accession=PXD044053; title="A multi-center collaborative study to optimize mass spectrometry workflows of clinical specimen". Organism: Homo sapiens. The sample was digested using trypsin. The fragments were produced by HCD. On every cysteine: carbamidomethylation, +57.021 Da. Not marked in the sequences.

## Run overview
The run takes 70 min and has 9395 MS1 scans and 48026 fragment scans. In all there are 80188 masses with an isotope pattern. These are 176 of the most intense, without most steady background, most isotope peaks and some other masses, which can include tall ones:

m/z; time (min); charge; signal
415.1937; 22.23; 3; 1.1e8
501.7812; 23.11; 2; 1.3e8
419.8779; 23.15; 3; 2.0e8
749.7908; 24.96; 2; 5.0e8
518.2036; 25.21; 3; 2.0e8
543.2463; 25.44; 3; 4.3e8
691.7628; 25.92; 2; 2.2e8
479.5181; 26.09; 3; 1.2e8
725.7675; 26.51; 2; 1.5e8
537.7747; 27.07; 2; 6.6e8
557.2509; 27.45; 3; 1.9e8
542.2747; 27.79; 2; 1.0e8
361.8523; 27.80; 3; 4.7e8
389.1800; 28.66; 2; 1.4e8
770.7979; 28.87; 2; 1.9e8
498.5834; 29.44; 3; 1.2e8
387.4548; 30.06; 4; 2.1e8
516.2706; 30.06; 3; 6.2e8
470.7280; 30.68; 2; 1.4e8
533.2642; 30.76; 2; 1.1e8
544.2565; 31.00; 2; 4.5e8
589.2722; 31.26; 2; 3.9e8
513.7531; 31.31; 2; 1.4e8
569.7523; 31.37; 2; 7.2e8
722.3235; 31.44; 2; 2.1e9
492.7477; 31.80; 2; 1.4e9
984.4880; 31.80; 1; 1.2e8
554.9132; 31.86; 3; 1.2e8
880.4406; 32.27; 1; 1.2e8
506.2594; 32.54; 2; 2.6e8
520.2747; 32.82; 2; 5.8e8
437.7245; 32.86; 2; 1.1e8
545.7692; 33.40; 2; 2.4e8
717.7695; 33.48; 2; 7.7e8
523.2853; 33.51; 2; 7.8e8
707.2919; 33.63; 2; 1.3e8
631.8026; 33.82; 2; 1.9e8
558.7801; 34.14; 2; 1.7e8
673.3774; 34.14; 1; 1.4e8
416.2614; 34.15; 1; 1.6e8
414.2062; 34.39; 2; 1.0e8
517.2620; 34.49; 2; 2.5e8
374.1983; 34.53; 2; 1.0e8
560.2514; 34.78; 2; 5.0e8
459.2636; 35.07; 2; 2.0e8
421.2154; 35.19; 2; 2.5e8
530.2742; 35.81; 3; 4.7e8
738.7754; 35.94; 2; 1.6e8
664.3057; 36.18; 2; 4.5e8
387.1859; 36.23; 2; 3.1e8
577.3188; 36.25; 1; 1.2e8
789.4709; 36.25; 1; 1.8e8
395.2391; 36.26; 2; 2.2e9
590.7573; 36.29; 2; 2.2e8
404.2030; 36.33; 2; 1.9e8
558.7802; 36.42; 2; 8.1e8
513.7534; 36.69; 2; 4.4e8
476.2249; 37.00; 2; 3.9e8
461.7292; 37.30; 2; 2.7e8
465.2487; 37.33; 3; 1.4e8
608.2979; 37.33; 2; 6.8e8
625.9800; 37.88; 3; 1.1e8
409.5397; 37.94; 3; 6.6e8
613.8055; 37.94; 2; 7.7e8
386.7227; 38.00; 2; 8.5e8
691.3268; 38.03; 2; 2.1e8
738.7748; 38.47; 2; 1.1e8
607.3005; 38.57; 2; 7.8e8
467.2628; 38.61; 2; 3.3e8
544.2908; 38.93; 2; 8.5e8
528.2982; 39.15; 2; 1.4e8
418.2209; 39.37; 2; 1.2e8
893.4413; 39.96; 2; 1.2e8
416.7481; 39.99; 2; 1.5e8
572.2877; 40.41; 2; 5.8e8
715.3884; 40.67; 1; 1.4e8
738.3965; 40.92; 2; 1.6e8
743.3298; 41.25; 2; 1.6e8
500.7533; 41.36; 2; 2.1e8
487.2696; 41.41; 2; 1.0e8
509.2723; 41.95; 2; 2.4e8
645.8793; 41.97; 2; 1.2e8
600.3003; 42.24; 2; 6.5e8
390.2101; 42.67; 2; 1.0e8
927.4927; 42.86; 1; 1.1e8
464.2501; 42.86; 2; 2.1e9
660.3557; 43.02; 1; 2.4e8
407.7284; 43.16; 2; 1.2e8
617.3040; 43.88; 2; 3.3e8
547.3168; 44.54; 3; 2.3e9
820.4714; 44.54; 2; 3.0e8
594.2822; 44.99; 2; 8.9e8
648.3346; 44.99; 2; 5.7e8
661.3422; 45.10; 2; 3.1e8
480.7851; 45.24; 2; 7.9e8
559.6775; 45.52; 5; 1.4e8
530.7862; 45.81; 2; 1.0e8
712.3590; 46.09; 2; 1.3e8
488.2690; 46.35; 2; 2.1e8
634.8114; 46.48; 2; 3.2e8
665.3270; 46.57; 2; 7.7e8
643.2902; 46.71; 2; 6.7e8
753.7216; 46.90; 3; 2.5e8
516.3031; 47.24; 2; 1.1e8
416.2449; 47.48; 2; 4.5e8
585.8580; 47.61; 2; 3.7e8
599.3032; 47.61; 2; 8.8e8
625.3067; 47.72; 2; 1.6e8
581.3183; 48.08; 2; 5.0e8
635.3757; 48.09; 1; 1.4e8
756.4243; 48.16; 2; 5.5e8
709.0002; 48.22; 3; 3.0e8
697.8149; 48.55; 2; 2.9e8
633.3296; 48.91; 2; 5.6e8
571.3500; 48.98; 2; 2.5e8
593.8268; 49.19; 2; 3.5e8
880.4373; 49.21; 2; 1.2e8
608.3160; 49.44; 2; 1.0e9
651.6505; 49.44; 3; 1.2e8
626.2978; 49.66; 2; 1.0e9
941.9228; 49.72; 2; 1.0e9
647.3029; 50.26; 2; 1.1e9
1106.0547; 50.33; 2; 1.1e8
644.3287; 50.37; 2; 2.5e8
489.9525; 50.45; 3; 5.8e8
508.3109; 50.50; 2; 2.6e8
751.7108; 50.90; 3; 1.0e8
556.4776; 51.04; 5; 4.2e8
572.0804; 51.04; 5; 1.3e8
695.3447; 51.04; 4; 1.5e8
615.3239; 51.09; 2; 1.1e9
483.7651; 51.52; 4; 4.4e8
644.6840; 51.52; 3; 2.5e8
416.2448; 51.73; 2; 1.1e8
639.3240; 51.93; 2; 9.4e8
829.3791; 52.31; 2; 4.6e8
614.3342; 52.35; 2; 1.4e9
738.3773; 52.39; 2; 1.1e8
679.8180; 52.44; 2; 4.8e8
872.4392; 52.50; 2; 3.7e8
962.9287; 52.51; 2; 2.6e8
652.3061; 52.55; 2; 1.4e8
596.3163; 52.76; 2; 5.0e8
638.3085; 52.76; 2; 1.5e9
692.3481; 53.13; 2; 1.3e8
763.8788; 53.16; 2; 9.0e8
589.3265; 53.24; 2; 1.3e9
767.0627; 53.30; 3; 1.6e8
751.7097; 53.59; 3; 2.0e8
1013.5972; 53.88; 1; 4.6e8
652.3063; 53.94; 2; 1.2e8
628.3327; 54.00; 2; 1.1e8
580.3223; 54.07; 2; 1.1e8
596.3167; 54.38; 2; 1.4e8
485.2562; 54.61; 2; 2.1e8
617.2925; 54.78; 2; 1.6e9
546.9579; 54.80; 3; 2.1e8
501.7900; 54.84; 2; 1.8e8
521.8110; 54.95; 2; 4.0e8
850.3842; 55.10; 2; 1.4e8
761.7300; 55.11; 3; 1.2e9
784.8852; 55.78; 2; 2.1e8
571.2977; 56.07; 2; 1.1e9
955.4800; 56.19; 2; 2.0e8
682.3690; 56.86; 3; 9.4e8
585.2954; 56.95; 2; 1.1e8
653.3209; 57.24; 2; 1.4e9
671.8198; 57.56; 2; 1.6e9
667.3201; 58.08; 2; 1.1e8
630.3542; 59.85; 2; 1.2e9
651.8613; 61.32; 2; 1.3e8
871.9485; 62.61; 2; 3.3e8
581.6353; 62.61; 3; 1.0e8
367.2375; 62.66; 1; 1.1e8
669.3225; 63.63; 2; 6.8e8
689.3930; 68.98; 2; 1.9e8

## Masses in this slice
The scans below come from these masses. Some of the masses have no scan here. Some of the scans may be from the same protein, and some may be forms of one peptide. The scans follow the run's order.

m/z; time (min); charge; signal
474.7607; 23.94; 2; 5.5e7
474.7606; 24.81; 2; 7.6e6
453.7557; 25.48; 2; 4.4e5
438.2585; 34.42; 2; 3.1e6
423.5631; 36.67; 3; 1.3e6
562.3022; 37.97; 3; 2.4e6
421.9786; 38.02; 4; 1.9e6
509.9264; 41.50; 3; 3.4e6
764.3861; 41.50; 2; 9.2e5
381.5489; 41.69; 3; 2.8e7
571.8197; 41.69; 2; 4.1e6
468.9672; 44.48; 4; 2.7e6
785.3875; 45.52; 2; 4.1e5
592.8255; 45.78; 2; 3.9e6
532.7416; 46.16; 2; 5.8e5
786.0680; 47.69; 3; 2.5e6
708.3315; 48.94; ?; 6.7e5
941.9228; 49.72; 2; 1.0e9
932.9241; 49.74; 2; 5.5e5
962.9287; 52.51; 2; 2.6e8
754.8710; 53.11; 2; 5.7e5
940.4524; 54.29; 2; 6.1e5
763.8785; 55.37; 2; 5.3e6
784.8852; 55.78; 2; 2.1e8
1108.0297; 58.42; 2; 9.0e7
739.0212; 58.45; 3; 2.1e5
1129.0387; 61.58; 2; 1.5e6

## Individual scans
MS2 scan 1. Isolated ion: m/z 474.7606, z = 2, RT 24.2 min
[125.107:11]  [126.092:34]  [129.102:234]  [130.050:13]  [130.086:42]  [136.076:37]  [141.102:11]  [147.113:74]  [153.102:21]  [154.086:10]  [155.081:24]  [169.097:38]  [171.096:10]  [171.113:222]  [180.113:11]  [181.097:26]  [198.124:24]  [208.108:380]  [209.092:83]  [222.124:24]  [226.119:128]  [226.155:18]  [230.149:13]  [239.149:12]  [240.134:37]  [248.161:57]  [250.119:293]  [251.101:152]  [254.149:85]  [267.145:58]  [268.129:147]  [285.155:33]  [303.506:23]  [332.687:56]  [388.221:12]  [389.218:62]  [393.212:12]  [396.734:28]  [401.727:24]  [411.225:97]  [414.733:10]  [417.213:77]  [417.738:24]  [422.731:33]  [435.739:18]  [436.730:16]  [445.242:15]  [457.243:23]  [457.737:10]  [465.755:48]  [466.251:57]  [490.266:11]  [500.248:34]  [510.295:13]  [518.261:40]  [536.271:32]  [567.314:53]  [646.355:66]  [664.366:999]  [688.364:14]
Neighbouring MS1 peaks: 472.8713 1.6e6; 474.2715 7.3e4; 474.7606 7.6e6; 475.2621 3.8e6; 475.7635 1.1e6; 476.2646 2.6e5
Leading candidate: [Acetyl]-NKPGVYTK (prob. 60%); alternatively NK[Acetyl]PGVYTK (prob. 30%)
The site of the modification is ambiguous.
Fragment ions for the first candidate: 664.366: y6; 129.102: y1-H2O; 268.129: b2-NH3; 411.225: y3; 254.149: internal-PGV; 417.213: internal-PGVY; 147.113: y1; 646.355: y6-H2O; 267.145: b2-H2O; 466.251: prec-NH3^2; 248.161: y2; 332.687: y6^2; 567.314: y5; 465.755: prec-H2O^2; 130.086: y1-NH3; 518.261: internal-PGVYT; 136.076: Imm-Y; 285.155: b2; 396.734: y7^2; 155.081: internal-PG; 226.155: internal-KP; 230.149: y2-H2O; 510.295: y4; 388.221: y7-NH3^2; 393.212: y3-H2O

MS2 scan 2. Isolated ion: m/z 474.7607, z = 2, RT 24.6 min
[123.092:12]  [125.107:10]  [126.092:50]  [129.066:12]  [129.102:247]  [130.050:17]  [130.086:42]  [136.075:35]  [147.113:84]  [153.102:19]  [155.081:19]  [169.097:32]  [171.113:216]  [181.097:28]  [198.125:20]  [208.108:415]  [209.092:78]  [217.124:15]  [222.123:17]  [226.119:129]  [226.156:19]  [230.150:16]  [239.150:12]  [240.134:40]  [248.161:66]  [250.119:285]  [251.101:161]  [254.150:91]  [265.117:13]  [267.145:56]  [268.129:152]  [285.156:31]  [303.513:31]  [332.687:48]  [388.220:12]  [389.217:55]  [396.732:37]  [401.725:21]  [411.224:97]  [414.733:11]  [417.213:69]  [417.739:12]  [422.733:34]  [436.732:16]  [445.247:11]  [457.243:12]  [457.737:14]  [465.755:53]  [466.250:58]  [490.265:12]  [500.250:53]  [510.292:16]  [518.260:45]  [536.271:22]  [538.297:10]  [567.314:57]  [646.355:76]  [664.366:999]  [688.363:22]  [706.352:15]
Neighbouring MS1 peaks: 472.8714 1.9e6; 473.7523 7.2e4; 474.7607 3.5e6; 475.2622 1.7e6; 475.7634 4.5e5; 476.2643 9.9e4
Leading candidate: [Acetyl]-NKPGVYTK (prob. 60%); alternatively NK[Acetyl]PGVYTK (prob. 30%)
The site of the modification is ambiguous.
Fragment ions for the first candidate: 664.366: y6; 129.102: y1-H2O; 268.129: b2-NH3; 411.224: y3; 254.150: internal-PGV; 147.113: y1; 646.355: y6-H2O; 417.213: internal-PGVY; 248.161: y2; 466.250: prec-NH3^2; 567.314: y5; 267.145: b2-H2O; 465.755: prec-H2O^2; 332.687: y6^2; 518.260: internal-PGVYT; 130.086: y1-NH3; 396.732: y7^2; 136.075: Imm-Y; 285.156: b2; 155.081: internal-PG; 226.156: internal-KP; 510.292: y4; 230.150: y2-H2O; 265.117: internal-YT; 129.066: a1; 388.220: y7-NH3^2; 538.297: b5

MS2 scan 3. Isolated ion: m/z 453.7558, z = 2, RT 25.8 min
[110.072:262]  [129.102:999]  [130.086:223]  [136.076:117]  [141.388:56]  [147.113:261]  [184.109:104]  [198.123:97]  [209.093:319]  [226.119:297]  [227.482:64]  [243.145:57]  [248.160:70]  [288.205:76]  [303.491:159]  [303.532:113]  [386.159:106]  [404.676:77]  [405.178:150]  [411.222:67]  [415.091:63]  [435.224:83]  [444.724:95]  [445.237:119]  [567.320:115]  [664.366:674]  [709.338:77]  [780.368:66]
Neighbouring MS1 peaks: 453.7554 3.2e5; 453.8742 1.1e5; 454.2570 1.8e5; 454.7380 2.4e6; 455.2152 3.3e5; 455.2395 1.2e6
Leading candidate: NKPGVYTK (prob. 98%)
Fragment ions: 129.102: y1-H2O; 664.366: y6; 226.119: b2-NH3; 147.113: y1; 130.086: y1-NH3; 136.076: Imm-Y; 248.160: y2; 411.222: y3; 243.145: b2

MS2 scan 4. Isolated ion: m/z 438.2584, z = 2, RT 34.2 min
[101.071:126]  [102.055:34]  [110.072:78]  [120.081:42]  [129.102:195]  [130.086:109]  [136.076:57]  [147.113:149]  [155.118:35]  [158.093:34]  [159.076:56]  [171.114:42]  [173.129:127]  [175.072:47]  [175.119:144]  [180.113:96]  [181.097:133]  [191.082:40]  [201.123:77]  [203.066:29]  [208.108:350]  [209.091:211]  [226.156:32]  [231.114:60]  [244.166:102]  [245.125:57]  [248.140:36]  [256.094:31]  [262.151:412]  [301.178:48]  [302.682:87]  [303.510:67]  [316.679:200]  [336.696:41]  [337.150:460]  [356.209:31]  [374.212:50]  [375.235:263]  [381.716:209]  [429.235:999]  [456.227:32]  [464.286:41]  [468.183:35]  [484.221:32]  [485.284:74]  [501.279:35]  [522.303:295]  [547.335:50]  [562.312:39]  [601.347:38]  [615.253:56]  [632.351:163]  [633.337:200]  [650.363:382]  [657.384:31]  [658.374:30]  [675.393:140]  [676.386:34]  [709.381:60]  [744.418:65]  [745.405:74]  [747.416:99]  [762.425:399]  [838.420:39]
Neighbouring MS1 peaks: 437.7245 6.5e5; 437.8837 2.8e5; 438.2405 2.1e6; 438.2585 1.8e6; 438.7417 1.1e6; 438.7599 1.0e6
Leading candidate: KPQFISR (prob. 98%)
Fragment ions: 262.151: y2; 650.363: y5; 522.303: y4; 375.235: y3; 316.679: y5-H2O^2; 633.337: y5-NH3; 632.351: y5-H2O; 175.119: y1; 101.071: Imm-Q; 747.416: y6; 245.125: y2-NH3; 374.212: y6^2; 120.081: Imm-F; 501.279: b4; 158.093: y1-NH3; 226.156: b2
Looks chimeric with: LSQRFPK, charge 2, m/z 438.26; its peaks: 147.113: y1; 201.123: b2; 244.166: y2; 485.284: b4; 547.335: y4; 675.393: y5; 762.425: y6

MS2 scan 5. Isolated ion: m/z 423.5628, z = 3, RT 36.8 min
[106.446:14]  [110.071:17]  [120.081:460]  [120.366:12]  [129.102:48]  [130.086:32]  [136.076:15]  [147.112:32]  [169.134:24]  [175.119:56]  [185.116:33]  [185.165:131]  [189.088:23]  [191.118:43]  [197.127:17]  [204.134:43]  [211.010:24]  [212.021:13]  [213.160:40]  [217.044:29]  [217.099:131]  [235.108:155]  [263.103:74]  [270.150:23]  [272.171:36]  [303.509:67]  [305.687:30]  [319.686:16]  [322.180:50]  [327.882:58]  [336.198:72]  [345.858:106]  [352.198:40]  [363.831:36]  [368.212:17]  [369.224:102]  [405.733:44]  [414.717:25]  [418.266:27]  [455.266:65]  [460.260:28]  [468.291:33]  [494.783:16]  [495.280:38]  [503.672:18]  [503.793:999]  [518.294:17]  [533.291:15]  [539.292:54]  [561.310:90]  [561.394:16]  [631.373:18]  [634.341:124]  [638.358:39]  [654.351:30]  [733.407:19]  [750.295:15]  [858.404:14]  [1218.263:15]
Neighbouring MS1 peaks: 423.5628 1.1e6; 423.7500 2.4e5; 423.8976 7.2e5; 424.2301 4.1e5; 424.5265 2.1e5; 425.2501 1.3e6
Leading candidate: FDPVRGEVPPR (prob. 99%)
Fragment ions: 503.793: y9^2; 120.081: Imm-F; 235.108: a2; 369.224: y3; 561.310: y10^2; 263.103: b2; 336.198: y9^3; 455.266: y8^2; 175.119: y1; 539.292: internal-PVRGE; 405.733: y7^2; 352.198: y3-NH3; 638.358: internal-PVRGEV; 495.280: y9-NH3^2; 272.171: y2; 185.116: y3^2; 468.291: y4; 654.351: y6; 169.134: internal-PV-CO; 197.127: internal-PV; 494.783: y9-H2O^2

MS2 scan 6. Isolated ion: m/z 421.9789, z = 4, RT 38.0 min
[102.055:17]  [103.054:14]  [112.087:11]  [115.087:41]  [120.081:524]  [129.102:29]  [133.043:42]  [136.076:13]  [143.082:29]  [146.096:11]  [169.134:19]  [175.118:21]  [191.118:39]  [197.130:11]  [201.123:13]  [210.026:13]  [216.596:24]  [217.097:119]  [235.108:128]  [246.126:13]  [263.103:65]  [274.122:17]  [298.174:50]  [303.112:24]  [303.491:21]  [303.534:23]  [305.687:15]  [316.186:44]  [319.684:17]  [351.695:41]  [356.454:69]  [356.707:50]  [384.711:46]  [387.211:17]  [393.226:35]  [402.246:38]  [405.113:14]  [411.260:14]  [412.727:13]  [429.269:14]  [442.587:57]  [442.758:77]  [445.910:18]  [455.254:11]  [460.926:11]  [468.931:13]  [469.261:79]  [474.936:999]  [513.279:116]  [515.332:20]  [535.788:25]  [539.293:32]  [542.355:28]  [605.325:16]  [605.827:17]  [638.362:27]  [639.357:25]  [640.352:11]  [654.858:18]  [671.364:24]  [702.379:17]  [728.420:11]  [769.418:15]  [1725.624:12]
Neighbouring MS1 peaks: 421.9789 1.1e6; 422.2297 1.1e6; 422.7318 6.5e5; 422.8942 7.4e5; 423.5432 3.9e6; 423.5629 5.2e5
Compared with scan 5, the neutral mass is about 416.22 Da heavier. Recurring here: that scan's b2 and y1. Shifted by that mass, divided by the ion's charge: that scan's y3^2 to 393.226 (y6^2 here), y9^3 to 474.936 (y12^3 here), y10^2 to 769.418 (y13^2 here).
Leading candidate: FDPVRGEVPPRYPR (prob. 85%)
Fragment ions: 474.936: y12^3; 120.081: Imm-F; 235.108: a2; 513.279: y13^3; 442.758: y7^2; 356.454: y12^4; 263.103: b2; 442.587: y11^3; 356.707: y12^4+i; 384.711: y6-NH3^2; 393.226: y6^2; 539.293: internal-PVRGE; 638.362: internal-PVRGEV; 535.788: y9^2; 671.364: y5-NH3; 175.118: y1; 169.134: internal-PV-CO; 654.858: y11-NH3^2; 605.827: y10-NH3^2+i; 102.055: Imm-E; 605.325: y10-NH3^2; 769.418: y13^2; 136.076: Imm-Y; 112.087: Imm-R-NH3; 197.130: internal-PV

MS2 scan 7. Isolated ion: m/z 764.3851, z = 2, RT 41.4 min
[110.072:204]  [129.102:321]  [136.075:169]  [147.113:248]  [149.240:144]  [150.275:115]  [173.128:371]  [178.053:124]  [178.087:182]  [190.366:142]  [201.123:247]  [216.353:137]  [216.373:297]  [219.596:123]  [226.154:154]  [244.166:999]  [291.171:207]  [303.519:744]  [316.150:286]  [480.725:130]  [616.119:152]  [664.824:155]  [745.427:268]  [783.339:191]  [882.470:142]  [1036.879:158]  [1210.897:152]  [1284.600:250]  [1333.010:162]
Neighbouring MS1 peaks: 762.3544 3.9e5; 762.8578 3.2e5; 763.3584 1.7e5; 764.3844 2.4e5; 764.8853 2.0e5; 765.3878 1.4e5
Leading candidate: SIDVACHPGYALPK (prob. 90%)
Fragment ions: 244.166: y2; 173.128: a2; 129.102: y1-H2O; 316.150: b3; 745.427: y7; 1284.600: b12; 147.113: y1; 201.123: b2; 110.072: Imm-H; 783.339: b7; 136.075: Imm-Y; 226.154: y2-H2O; 882.470: y8

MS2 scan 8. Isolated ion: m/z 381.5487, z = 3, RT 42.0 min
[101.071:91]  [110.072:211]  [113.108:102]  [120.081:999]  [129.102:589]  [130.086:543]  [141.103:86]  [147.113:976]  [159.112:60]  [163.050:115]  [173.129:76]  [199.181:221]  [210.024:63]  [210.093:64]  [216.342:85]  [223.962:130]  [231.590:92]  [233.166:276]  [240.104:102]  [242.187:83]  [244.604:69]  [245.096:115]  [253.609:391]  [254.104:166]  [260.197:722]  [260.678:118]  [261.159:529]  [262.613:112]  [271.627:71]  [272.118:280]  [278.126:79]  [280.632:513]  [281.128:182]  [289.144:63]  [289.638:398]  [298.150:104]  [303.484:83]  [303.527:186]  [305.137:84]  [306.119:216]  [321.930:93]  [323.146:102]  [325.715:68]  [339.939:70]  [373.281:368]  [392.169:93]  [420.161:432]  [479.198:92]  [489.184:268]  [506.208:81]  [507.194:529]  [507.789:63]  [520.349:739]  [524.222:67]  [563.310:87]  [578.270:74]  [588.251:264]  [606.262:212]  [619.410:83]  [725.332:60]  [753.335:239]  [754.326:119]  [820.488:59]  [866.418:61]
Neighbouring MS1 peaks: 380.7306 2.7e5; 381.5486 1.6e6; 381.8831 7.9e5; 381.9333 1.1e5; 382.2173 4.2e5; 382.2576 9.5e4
Leading candidate: QGHNSVFLIK (prob. 99%)
Fragment ions: 120.081: Imm-F; 147.113: y1; 520.349: y4; 260.197: y2; 129.102: y1-H2O; 130.086: y1-NH3; 261.159: internal-FL; 507.194: b5-NH3; 420.161: b4-NH3; 253.609: b5-H2O^2; 373.281: y3; 233.166: internal-FL-CO; 753.335: b7-NH3; 306.119: b3-NH3; 606.262: b6-NH3; 110.072: Imm-H; 260.678: y4^2; 262.613: b5^2; 323.146: b3; 101.071: a1; 305.137: b3-H2O; 619.410: y5; 242.187: y2-H2O; 506.208: b5-H2O; 524.222: b5; 210.093: b4-H2O^2; 507.789: y9^2; 866.418: b8-NH3; 820.488: y7

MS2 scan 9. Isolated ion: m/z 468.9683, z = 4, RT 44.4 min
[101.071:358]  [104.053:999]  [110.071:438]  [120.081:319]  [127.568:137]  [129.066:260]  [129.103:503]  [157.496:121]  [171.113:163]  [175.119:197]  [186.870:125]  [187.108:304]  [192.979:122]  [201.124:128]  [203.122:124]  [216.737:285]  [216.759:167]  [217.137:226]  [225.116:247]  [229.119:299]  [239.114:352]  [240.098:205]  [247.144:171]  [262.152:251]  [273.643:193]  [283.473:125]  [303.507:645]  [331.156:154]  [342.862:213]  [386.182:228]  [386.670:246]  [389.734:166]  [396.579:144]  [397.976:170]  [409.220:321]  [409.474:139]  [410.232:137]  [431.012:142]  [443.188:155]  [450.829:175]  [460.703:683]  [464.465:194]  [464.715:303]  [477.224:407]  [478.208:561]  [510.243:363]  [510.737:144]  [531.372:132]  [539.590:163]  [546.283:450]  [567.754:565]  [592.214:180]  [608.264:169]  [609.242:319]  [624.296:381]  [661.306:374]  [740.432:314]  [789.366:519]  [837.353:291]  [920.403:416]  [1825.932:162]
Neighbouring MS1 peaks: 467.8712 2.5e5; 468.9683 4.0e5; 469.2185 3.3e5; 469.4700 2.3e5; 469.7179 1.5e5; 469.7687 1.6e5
Leading candidate: QQTHMLDVMQDHFSR (prob. 99%)
Fragment ions: 104.053: Imm-M; 460.703: y7^2; 567.754: y9^2; 478.208: b4-NH3; 789.366: y6; 546.283: y4; 110.071: Imm-H; 920.403: y7; 477.224: b8^2; 624.296: y10^2; 661.306: y5; 510.243: y8^2; 101.071: a1; 239.114: b2-H2O; 409.220: y3; 120.081: Imm-F; 609.242: b5-NH3; 464.715: prec-NH3^4; 229.119: internal-LD; 837.353: b7-NH3; 262.152: y2; 386.670: y6-NH3^2; 386.182: y6-H2O^2; 240.098: b2-NH3; 175.119: y1; 464.465: prec-H2O^4; 273.643: y4^2; 608.264: b5-H2O; 539.590: y13^3; 331.156: y5^2; 201.124: internal-LD-CO

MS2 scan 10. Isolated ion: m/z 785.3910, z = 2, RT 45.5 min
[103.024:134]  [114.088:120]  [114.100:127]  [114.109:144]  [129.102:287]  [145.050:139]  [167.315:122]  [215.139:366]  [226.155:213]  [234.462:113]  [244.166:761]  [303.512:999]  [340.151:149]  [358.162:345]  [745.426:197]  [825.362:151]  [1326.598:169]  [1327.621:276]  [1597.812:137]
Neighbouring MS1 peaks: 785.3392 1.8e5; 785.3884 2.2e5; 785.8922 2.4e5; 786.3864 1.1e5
Leading candidate: [Acetyl]-SIDVACHPGYALPK (prob. 30%)
Fragment ions: 244.166: y2; 215.139: a2; 358.162: b3; 129.102: y1-H2O; 1327.621: y12; 226.155: y2-H2O; 745.426: y7; 1326.598: b12; 825.362: b7; 340.151: b3-H2O

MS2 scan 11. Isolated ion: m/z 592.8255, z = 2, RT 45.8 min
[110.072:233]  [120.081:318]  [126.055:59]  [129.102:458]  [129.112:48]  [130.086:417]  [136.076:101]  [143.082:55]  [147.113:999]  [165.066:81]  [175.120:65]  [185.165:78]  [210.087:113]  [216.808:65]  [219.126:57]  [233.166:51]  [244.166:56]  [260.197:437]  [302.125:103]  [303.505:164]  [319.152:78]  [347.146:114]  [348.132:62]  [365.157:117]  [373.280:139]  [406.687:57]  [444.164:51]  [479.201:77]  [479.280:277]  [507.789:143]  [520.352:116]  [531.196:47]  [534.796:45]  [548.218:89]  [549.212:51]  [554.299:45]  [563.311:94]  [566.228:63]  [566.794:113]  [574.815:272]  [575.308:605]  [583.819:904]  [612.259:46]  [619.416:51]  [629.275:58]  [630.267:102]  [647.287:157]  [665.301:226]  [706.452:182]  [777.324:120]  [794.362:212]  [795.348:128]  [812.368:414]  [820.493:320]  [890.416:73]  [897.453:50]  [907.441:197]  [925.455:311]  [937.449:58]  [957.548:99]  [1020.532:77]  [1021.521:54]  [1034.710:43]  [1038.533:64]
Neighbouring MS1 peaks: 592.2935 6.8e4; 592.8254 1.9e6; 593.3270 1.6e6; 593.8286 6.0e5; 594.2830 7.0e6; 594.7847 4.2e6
Against scan 8, this peptide measures about 42.01 Da heavier. The peaks in common include that scan's y1, y2, y3, y4, y5, y7 and y9^2. Moved by the same mass: scan 8's b3 to 365.157, b5 to 566.228.
Leading candidate: [Acetyl]-QGHNSVFLIK (prob. 55%)
Fragment ions: 147.113: y1; 583.819: prec-H2O^2; 129.102: y1-H2O; 260.197: y2; 130.086: y1-NH3; 812.368: b7; 820.493: y7; 120.081: Imm-F; 925.455: b8; 479.280: y8^2; 110.072: Imm-H; 665.301: b6; 794.362: b7-H2O; 907.441: b8-H2O; 706.452: y6; 647.287: b6-H2O; 507.789: y9^2; 373.280: y3; 795.348: b7-NH3; 365.157: b3; 520.352: y4; 347.146: b3-H2O; 210.087: b2-H2O; 957.548: y8; 548.218: b5-H2O; 1020.532: b9-H2O; 479.201: b4; 1038.533: b9; 566.228: b5; 348.132: b3-NH3; 406.687: b7^2; 143.082: a1; 1021.521: b9-NH3; 549.212: b5-NH3; 619.416: y5; 897.453: a8

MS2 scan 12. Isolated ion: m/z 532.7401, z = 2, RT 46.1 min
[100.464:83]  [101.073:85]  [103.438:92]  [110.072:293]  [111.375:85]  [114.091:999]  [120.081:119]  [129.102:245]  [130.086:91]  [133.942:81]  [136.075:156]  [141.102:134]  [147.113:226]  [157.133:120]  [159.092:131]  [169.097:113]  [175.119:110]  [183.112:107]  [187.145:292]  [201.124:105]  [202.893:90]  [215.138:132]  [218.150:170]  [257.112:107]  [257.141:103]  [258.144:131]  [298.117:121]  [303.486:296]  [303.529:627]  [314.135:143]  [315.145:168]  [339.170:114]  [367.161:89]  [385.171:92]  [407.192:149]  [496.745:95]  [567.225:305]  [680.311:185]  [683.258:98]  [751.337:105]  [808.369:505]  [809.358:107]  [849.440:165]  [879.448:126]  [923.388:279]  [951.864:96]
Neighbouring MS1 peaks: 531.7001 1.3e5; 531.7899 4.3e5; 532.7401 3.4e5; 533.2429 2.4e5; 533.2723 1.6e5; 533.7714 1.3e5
Leading candidate: [Acetyl]-VDGALCMEK (prob. 85%)
Fragment ions: 114.091: a1; 808.369: y7; 567.225: y4; 923.388: y8; 129.102: y1-H2O; 147.113: y1; 680.311: y5; 407.192: y3; 314.135: b3; 258.144: y2-H2O; 257.112: b2; 751.337: y6; 385.171: b4; 130.086: y1-NH3; 367.161: b4-H2O

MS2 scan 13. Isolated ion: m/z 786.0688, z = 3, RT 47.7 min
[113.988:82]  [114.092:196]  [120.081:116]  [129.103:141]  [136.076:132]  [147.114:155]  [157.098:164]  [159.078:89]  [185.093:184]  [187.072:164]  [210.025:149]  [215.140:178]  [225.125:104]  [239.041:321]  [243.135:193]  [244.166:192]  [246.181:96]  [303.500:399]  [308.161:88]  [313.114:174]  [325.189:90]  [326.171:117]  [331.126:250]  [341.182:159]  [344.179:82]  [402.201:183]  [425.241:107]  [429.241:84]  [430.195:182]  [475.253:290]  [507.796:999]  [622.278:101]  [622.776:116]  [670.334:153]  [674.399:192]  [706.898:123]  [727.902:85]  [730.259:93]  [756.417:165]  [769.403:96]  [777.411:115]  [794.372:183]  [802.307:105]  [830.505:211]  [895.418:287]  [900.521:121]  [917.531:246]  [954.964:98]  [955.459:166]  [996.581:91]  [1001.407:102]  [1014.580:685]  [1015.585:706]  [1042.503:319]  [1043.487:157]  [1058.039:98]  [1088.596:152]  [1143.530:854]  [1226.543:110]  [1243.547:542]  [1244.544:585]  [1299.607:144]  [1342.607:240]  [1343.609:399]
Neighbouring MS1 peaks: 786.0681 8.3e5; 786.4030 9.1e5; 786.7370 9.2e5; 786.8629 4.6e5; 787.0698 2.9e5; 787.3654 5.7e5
Leading candidate: [Acetyl]-VTTVASHTSDSDVPSGVTEVVVK (prob. 35%)
Fragment ions: 507.796: y10^2; 1015.585: y10+i; 1014.580: y10; 1244.544: b12+i; 1243.547: b12; 917.531: y9; 1342.607: b13; 830.505: y8; 114.092: a1; 243.135: b2; 674.399: y6; 215.140: a2; 341.182: internal-VPSG; 147.114: y1; 129.103: y1-H2O; 900.521: y9-NH3; 326.171: b3-H2O; 622.776: b12^2+i; 425.241: b4-H2O; 225.125: b2-H2O; 622.278: b12^2; 246.181: y2; 996.581: y10-H2O; 344.179: b3

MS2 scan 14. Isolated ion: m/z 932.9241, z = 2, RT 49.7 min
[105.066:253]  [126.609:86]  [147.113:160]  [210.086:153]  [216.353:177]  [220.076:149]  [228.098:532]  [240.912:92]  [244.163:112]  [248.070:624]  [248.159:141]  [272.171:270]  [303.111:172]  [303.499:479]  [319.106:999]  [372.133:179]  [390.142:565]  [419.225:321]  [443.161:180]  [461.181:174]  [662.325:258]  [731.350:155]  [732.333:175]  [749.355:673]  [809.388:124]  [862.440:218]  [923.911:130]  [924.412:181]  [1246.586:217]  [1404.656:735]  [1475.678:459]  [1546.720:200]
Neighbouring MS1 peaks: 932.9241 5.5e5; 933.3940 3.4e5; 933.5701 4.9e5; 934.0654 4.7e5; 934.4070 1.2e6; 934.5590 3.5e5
Leading candidate: SCAAAGTE[Dehydrated]CLISGWGNTK (prob. 75%); alternatively SCAAAGT[Dehydrated]ECLISGWGNTK (prob. 15%)
The site of the modification is ambiguous.
Fragment ions for the first candidate: 319.106: b3; 1404.656: y13; 749.355: y7; 248.070: b2; 390.142: b4; 1475.678: y14; 419.225: y4; 662.325: y6; 862.440: y8; 1246.586: y11; 1546.720: y15; 924.412: prec-NH3^2; 372.133: b4-H2O; 732.333: y7-NH3; 461.181: b5; 303.111: internal-CAA; 147.113: y1; 731.350: y7-H2O; 220.076: a2; 248.159: y2; 923.911: prec-H2O^2; 809.388: y16^2

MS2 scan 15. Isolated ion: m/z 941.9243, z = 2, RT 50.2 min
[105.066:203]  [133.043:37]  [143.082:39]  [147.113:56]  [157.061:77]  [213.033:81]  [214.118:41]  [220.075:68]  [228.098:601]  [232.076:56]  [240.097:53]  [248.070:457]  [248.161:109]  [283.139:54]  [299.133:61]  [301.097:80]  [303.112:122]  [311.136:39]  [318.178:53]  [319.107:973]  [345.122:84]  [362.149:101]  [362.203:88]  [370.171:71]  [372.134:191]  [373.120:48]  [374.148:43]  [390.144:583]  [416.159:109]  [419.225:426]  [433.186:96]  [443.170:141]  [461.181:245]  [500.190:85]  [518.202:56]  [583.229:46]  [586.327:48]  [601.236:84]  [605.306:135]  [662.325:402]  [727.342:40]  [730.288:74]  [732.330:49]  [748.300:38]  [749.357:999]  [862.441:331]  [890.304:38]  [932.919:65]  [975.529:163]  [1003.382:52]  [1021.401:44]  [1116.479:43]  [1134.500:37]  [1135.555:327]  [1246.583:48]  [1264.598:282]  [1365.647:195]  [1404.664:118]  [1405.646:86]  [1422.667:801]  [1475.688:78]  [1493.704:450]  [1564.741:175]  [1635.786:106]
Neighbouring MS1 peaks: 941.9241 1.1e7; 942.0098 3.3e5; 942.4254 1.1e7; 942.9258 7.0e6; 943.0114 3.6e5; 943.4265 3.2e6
Leading candidate: SCAAAGTECLISGWGNTK (prob. 99%)
Fragment ions: 749.357: y7; 319.107: b3; 1422.667: y13; 390.144: b4; 248.070: b2; 1493.704: y14; 419.225: y4; 662.325: y6; 862.441: y8; 1135.555: y10; 1264.598: y11; 461.181: b5; 1365.647: y12; 372.134: b4-H2O; 1564.741: y15; 975.529: y9; 443.170: b5-H2O; 605.306: y5; 303.112: internal-CAA; 1404.664: y13-H2O; 248.161: y2; 1635.786: y16; 362.149: a4; 433.186: a5; 362.203: y3; 1405.646: y13-NH3; 500.190: b6-H2O; 601.236: b7-H2O; 301.097: b3-H2O; 1475.688: y14-H2O; 730.288: b8-H2O; 220.075: a2; 932.919: prec-H2O^2; 232.076: internal-CA; 147.113: y1; 518.202: b6; 732.330: y7-NH3; 1246.583: y11-H2O; 1021.401: b10; 374.148: internal-CAAA; 1116.479: b11-H2O; 214.118: internal-AAA; 143.082: internal-AA; 748.300: b8; 133.043: Imm-C(cam); 1134.500: b11

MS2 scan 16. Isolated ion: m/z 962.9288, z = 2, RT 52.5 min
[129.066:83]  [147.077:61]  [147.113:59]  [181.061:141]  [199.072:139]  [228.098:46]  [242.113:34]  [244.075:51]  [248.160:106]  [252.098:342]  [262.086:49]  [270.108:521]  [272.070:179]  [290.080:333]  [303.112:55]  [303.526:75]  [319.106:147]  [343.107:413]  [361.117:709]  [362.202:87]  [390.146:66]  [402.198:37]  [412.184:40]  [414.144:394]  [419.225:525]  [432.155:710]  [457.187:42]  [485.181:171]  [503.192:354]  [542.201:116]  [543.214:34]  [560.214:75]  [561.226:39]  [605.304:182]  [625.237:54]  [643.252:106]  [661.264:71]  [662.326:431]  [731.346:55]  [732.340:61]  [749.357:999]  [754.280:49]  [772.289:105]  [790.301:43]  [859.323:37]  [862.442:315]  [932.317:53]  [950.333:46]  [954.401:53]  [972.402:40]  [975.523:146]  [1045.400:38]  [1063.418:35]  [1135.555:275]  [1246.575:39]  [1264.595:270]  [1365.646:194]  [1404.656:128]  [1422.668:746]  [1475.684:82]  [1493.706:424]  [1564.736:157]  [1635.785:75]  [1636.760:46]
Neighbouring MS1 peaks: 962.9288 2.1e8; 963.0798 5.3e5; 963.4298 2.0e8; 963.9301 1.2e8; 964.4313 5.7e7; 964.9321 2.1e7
Against scan 15, this peptide measures about 42.01 Da heavier. Recurring here: scan 15's y9, y10, y11, y12, y13, y14, y15 and y16. Shifted by that mass: scan 15's b2 to 290.080, b3 to 361.117, b4 to 432.155, b5 to 503.192, b6 to 560.214.
Leading candidate: [Acetyl]-SCAAAGTECLISGWGNTK (prob. 85%)
Fragment ions: 749.357: y7; 1422.668: y13; 432.155: b4; 361.117: b3; 419.225: y4; 662.326: y6; 1493.706: y14; 343.107: b3-H2O; 414.144: b4-H2O; 503.192: b5; 290.080: b2; 862.442: y8; 1135.555: y10; 1264.595: y11; 1365.646: y12; 605.304: y5; 272.070: b2-H2O; 485.181: b5-H2O; 1564.736: y15; 975.523: y9; 1404.656: y13-H2O; 542.201: b6-H2O; 643.252: b7-H2O; 248.160: y2; 772.289: b8-H2O; 362.202: y3; 129.066: internal-AG; 1475.684: y14-H2O; 560.214: b6; 1635.785: y16; 661.264: b7; 147.113: y1; 731.346: y7-H2O; 303.112: internal-CAA; 932.317: b9-H2O; 262.086: a2; 950.333: b9; 790.301: b8; 1045.400: b10-H2O; 402.198: y4-NH3; 1063.418: b10

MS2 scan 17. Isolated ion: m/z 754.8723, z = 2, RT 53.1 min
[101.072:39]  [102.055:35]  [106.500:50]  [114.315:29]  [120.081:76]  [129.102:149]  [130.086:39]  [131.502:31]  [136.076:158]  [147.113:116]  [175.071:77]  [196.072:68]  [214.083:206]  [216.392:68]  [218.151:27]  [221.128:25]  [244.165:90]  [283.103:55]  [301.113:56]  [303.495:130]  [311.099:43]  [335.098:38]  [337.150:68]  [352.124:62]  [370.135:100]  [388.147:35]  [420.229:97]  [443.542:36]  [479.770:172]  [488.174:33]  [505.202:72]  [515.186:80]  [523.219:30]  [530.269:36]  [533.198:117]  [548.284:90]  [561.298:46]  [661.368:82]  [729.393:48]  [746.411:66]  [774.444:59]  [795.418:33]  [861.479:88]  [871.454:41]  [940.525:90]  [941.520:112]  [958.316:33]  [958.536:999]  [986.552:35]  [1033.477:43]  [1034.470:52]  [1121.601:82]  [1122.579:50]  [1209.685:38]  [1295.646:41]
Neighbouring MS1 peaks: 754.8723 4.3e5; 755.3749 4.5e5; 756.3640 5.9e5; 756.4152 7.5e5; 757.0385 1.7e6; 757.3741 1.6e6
Leading candidate: S[Dehydrated]SGSSYPSLLQCLK (prob. 30%); alternatively SS[Dehydrated]GSSYPSLLQCLK (prob. 30%); alternatively SSGS[Dehydrated]SYPSLLQCLK (prob. 20%)
The site of the modification is ambiguous.
Fragment ions for the first candidate: 958.536: y8; 214.083: b3; 479.770: y8^2; 136.076: Imm-Y; 129.102: y1-H2O; 533.198: b6-H2O; 147.113: y1; 941.520: y8-NH3; 370.135: b5-H2O; 420.229: y3; 940.525: y8-H2O; 548.284: y4; 861.479: y7; 661.368: y5; 1121.601: y9; 175.071: internal-SS; 196.072: b3-H2O; 774.444: y6; 301.113: b4; 283.103: b4-H2O; 561.298: y9^2; 1295.646: y11; 101.072: Imm-Q; 130.086: y1-NH3; 388.147: b5

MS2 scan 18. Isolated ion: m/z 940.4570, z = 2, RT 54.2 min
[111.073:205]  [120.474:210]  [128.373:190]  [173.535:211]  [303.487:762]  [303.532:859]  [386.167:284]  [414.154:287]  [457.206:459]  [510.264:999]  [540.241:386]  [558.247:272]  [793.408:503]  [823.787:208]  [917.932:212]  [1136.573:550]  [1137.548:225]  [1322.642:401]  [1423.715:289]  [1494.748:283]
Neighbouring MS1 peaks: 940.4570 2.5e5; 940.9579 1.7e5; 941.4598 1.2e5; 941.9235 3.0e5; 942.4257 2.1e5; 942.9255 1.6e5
Leading candidate: [Acetyl]-SGAQATWTELPWPHEK (prob. 35%)
Fragment ions: 510.264: y4; 1136.573: y9; 793.408: y6; 457.206: b5; 1322.642: y10; 540.241: b6-H2O; 1423.715: y11; 386.167: b4; 1494.748: y12; 558.247: b6

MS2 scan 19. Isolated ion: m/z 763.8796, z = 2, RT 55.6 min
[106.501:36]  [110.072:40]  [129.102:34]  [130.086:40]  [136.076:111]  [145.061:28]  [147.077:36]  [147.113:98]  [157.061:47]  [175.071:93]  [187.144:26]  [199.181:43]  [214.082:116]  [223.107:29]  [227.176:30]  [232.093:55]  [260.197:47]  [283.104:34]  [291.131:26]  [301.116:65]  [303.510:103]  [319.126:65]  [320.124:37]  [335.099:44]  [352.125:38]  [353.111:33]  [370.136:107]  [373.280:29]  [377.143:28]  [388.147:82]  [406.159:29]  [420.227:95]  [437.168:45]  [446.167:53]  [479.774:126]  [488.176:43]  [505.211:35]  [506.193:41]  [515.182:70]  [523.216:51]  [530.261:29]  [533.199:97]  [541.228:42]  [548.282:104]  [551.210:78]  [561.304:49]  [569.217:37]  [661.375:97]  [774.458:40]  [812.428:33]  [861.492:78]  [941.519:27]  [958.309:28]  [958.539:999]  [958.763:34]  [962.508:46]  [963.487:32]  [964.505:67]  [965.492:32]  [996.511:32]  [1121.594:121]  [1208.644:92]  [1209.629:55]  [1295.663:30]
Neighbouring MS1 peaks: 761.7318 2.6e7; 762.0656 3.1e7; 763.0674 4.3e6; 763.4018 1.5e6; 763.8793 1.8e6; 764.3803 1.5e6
Leading candidate: SSGSSYPSLLQCLK (prob. 99%)
Fragment ions: 958.539: y8; 479.774: y8^2; 1121.594: y9; 214.082: b3-H2O; 136.076: Imm-Y; 548.282: y4; 147.113: y1; 661.375: y5; 420.227: y3; 175.071: b2; 1208.644: y10; 388.147: b5-H2O; 861.492: y7; 551.210: b6-H2O; 301.116: b4-H2O; 319.126: b4; 232.093: b3; 561.304: y9^2; 260.197: y2; 157.061: b2-H2O; 199.181: internal-LL-CO; 541.228: a6; 130.086: y1-NH3; 774.458: y6; 569.217: b6; 147.077: a2; 129.102: y1-H2O; 227.176: internal-LL; 1295.663: y11; 406.159: b5; 145.061: internal-SG; 941.519: y8-NH3; 291.131: a4

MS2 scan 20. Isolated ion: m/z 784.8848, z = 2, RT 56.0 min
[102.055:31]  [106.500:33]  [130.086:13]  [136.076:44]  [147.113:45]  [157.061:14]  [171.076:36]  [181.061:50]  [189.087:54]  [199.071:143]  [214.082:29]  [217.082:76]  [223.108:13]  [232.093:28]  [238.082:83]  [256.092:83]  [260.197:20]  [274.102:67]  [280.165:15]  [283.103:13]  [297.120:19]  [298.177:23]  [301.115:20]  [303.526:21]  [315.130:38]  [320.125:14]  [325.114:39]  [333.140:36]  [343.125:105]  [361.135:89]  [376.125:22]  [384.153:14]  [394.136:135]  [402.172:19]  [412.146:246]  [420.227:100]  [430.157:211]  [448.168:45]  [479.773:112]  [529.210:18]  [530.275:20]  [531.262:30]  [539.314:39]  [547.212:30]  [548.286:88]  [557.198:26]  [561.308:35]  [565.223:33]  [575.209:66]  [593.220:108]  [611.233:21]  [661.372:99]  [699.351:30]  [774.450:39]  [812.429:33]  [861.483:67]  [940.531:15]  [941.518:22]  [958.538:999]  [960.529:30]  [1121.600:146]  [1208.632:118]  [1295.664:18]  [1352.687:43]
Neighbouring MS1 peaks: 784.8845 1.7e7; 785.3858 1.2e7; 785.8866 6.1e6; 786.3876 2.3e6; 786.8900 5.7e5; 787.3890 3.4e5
Against scan 19, the neutral mass is about 42.01 Da heavier. The peaks in common include scan 19's y6, y7, y8, y8^2, y9, y9^2, y10 and y11. Shifted by that mass: that scan's b2 to 217.082, b3 to 274.102, b4 to 361.135, b5 to 448.168, b6 to 611.233.
Leading candidate: [Acetyl]-SSGSSYPSLLQCLK (prob. 85%)
Fragment ions: 958.538: y8; 430.157: b5-H2O; 1121.600: y9; 199.071: b2-H2O; 1208.632: y10; 479.773: y8^2; 593.220: b6-H2O; 343.125: b4-H2O; 420.227: y3; 661.372: y5; 361.135: b4; 548.286: y4; 256.092: b3-H2O; 217.082: b2; 274.102: b3; 861.483: y7; 189.087: a2; 147.113: y1; 448.168: b5; 136.076: Imm-Y; 1352.687: y12; 774.450: y6; 539.314: internal-PSLLQ; 333.140: a4; 561.308: y9^2; 102.055: a1; 531.262: y4-NH3; 699.351: internal-PSLLQC; 214.082: internal-SGS-H2O; 232.093: internal-SGS; 298.177: internal-PSL; 941.518: y8-NH3; 611.233: b6; 530.275: y4-H2O; 260.197: y2; 1295.664: y11; 280.165: internal-PSL-H2O; 940.531: y8-H2O; 130.086: y1-NH3

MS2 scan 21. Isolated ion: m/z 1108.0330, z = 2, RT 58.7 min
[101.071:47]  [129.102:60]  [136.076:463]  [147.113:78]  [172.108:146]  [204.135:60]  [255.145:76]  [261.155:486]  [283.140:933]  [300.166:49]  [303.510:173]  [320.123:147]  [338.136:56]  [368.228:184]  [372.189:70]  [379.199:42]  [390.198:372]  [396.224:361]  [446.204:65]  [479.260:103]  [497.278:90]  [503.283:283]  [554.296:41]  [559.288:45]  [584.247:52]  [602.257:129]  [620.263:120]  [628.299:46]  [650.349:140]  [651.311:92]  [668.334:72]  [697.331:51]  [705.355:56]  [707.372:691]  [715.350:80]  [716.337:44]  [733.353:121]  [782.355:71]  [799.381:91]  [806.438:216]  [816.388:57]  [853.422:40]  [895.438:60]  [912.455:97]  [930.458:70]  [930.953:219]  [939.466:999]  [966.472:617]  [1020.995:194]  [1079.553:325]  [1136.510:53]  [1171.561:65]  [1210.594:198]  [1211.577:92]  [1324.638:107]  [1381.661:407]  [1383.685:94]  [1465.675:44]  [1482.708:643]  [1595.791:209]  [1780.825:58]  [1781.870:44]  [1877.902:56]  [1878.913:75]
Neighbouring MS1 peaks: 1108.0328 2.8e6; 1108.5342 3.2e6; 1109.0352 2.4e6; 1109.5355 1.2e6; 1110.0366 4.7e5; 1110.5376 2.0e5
Leading candidate: SSYPGQITGNMICVGFLEGGK (prob. 99%)
Fragment ions: 939.466: y18^2; 283.140: internal-PGQ; 707.372: y7; 1482.708: y14; 966.472: y9; 261.155: y3; 136.076: Imm-Y; 1381.661: y13; 390.198: y4; 396.224: internal-PGQI; 1079.553: y10; 503.283: y5; 930.953: y18-NH3^2; 806.438: y8; 1595.791: y15; 1210.594: y11; 1020.995: y19^2; 320.123: b3-H2O; 650.349: y6; 602.257: b6-H2O; 733.353: b7; 620.263: b6; 1324.638: y12; 147.113: y1; 372.189: y4-H2O; 930.458: y18-H2O^2; 446.204: internal-YPGQ; 129.102: y1-H2O; 204.135: y2; 816.388: b8-H2O; 705.355: a7; 338.136: b3; 1136.510: b11; 101.071: Imm-Q; 1465.675: y14-NH3; 554.296: internal-PGQITG; 853.422: y16-H2O^2

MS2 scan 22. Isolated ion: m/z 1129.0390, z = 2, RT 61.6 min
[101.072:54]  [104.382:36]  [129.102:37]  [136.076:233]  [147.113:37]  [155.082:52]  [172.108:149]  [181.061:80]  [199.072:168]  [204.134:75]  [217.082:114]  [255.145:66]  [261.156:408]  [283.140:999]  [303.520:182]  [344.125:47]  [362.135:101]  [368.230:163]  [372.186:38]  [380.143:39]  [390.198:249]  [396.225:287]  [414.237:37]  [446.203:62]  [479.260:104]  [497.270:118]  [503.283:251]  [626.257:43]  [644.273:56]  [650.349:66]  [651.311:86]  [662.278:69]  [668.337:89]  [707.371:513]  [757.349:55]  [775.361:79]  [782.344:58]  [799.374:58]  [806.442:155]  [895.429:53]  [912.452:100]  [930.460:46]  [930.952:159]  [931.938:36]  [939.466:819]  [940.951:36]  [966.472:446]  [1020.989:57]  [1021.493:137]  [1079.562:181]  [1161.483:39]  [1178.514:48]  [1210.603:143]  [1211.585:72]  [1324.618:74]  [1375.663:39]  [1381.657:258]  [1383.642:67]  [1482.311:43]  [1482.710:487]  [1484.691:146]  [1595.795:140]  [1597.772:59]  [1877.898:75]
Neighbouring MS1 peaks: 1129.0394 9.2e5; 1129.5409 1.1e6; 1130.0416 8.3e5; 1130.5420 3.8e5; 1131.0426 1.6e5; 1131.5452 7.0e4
Leading candidate: [Acetyl]-SSYPGQITGNMICVGFLEGGK (prob. 40%)
Fragment ions: 283.140: internal-PGQ; 939.466: y18^2; 707.371: y7; 1482.710: y14; 966.472: y9; 261.156: y3; 396.225: internal-PGQI; 1381.657: y13; 503.283: y5; 390.198: y4; 136.076: Imm-Y; 1079.562: y10; 199.072: b2-H2O; 930.952: y18-NH3^2; 806.442: y8; 1210.603: y11; 1595.795: y15; 1021.493: y19^2+i; 497.270: internal-PGQIT; 217.082: b2; 362.135: b3-H2O; 775.361: b7; 204.134: y2; 662.278: b6; 650.349: y6; 446.203: internal-YPGQ; 1020.989: y19^2; 644.273: b6-H2O; 757.349: b7-H2O; 101.072: Imm-Q; 155.082: internal-PG; 1178.514: b11; 930.460: y18-H2O^2; 1161.483: b11-NH3; 380.143: b3; 372.186: y4-H2O; 129.102: y1-H2O; 147.113: y1

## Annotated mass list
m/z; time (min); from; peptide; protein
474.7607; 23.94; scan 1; [Acetyl]-NKPGVYTK (site uncertain); Trypsin (P00761) of Sus scrofa (or a close relative), a contaminant
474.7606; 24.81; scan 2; [Acetyl]-NKPGVYTK (site uncertain); Trypsin (P00761) of Sus scrofa (or a close relative), a contaminant
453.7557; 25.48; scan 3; NKPGVYTK; Trypsin (P00761) of Sus scrofa (or a close relative), a contaminant
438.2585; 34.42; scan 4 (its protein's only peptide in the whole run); KPQFISR; MYO9A (or a close relative) (rests on one peptide)
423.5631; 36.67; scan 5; FDPVRGEVPPR; HPX
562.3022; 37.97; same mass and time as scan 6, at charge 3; FDPVRGEVPPRYPR; HPX
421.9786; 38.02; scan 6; FDPVRGEVPPRYPR; HPX
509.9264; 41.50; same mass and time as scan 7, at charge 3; SIDVACHPGYALPK; CFH
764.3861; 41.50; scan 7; SIDVACHPGYALPK; CFH
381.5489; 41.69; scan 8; QGHNSVFLIK; HPX
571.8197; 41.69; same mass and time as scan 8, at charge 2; QGHNSVFLIK; HPX
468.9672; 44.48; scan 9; QQTHMLDVMQDHFSR; CLU
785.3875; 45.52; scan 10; [Acetyl]-SIDVACHPGYALPK (only a guess); CFH, if the peptide is right
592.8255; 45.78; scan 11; [Acetyl]-QGHNSVFLIK (uncertain); HPX, if the peptide is right
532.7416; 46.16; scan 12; [Acetyl]-VDGALCMEK; HPX
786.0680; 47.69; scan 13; [Acetyl]-VTTVASHTSDSDVPSGVTEVVVK (only a guess); CLU, if the peptide is right
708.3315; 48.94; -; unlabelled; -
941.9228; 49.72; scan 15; SCAAAGTECLISGWGNTK; Trypsin (P00761) of Sus scrofa, a contaminant
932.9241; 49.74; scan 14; SCAAAGTE[Dehydrated]CLISGWGNTK (site uncertain); Trypsin (P00761) of Sus scrofa, a contaminant
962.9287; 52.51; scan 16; [Acetyl]-SCAAAGTECLISGWGNTK; Trypsin (P00761) of Sus scrofa, a contaminant
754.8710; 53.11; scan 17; S[Dehydrated]SGSSYPSLLQCLK (only a guess); Trypsin (P00761) of Sus scrofa, a contaminant, if the peptide is right
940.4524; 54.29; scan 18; [Acetyl]-SGAQATWTELPWPHEK (only a guess); HPX, if the peptide is right
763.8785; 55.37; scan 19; SSGSSYPSLLQCLK; Trypsin (P00761) of Sus scrofa, a contaminant
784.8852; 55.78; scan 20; [Acetyl]-SSGSSYPSLLQCLK; Trypsin (P00761) of Sus scrofa, a contaminant
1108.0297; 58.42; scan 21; SSYPGQITGNMICVGFLEGGK; Trypsin (P00761) of Sus scrofa, a contaminant
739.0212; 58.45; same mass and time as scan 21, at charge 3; SSYPGQITGNMICVGFLEGGK; Trypsin (P00761) of Sus scrofa, a contaminant
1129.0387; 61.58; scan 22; [Acetyl]-SSYPGQITGNMICVGFLEGGK (only a guess); Trypsin (P00761) of Sus scrofa, a contaminant, if the peptide is right

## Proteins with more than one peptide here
- Scans 1, 2, 3, 14, 15, 16, 19, 20 and 21: 4 peptides of Trypsin (P00761, Sus scrofa), a common contaminant. These scans cover residues 116-147, 158-178 and 209-216 of its 231 residues. 1 of the peptides could also come from a close relative. Scans 17 and 22 may belong here too.
- Scans 5, 6, 8 and 12: 4 peptides of Hemopexin (HPX, P02790). These scans cover residues 103-112, 209-222 and 403-411 of its 462 residues. Scans 11 and 18 may belong here too.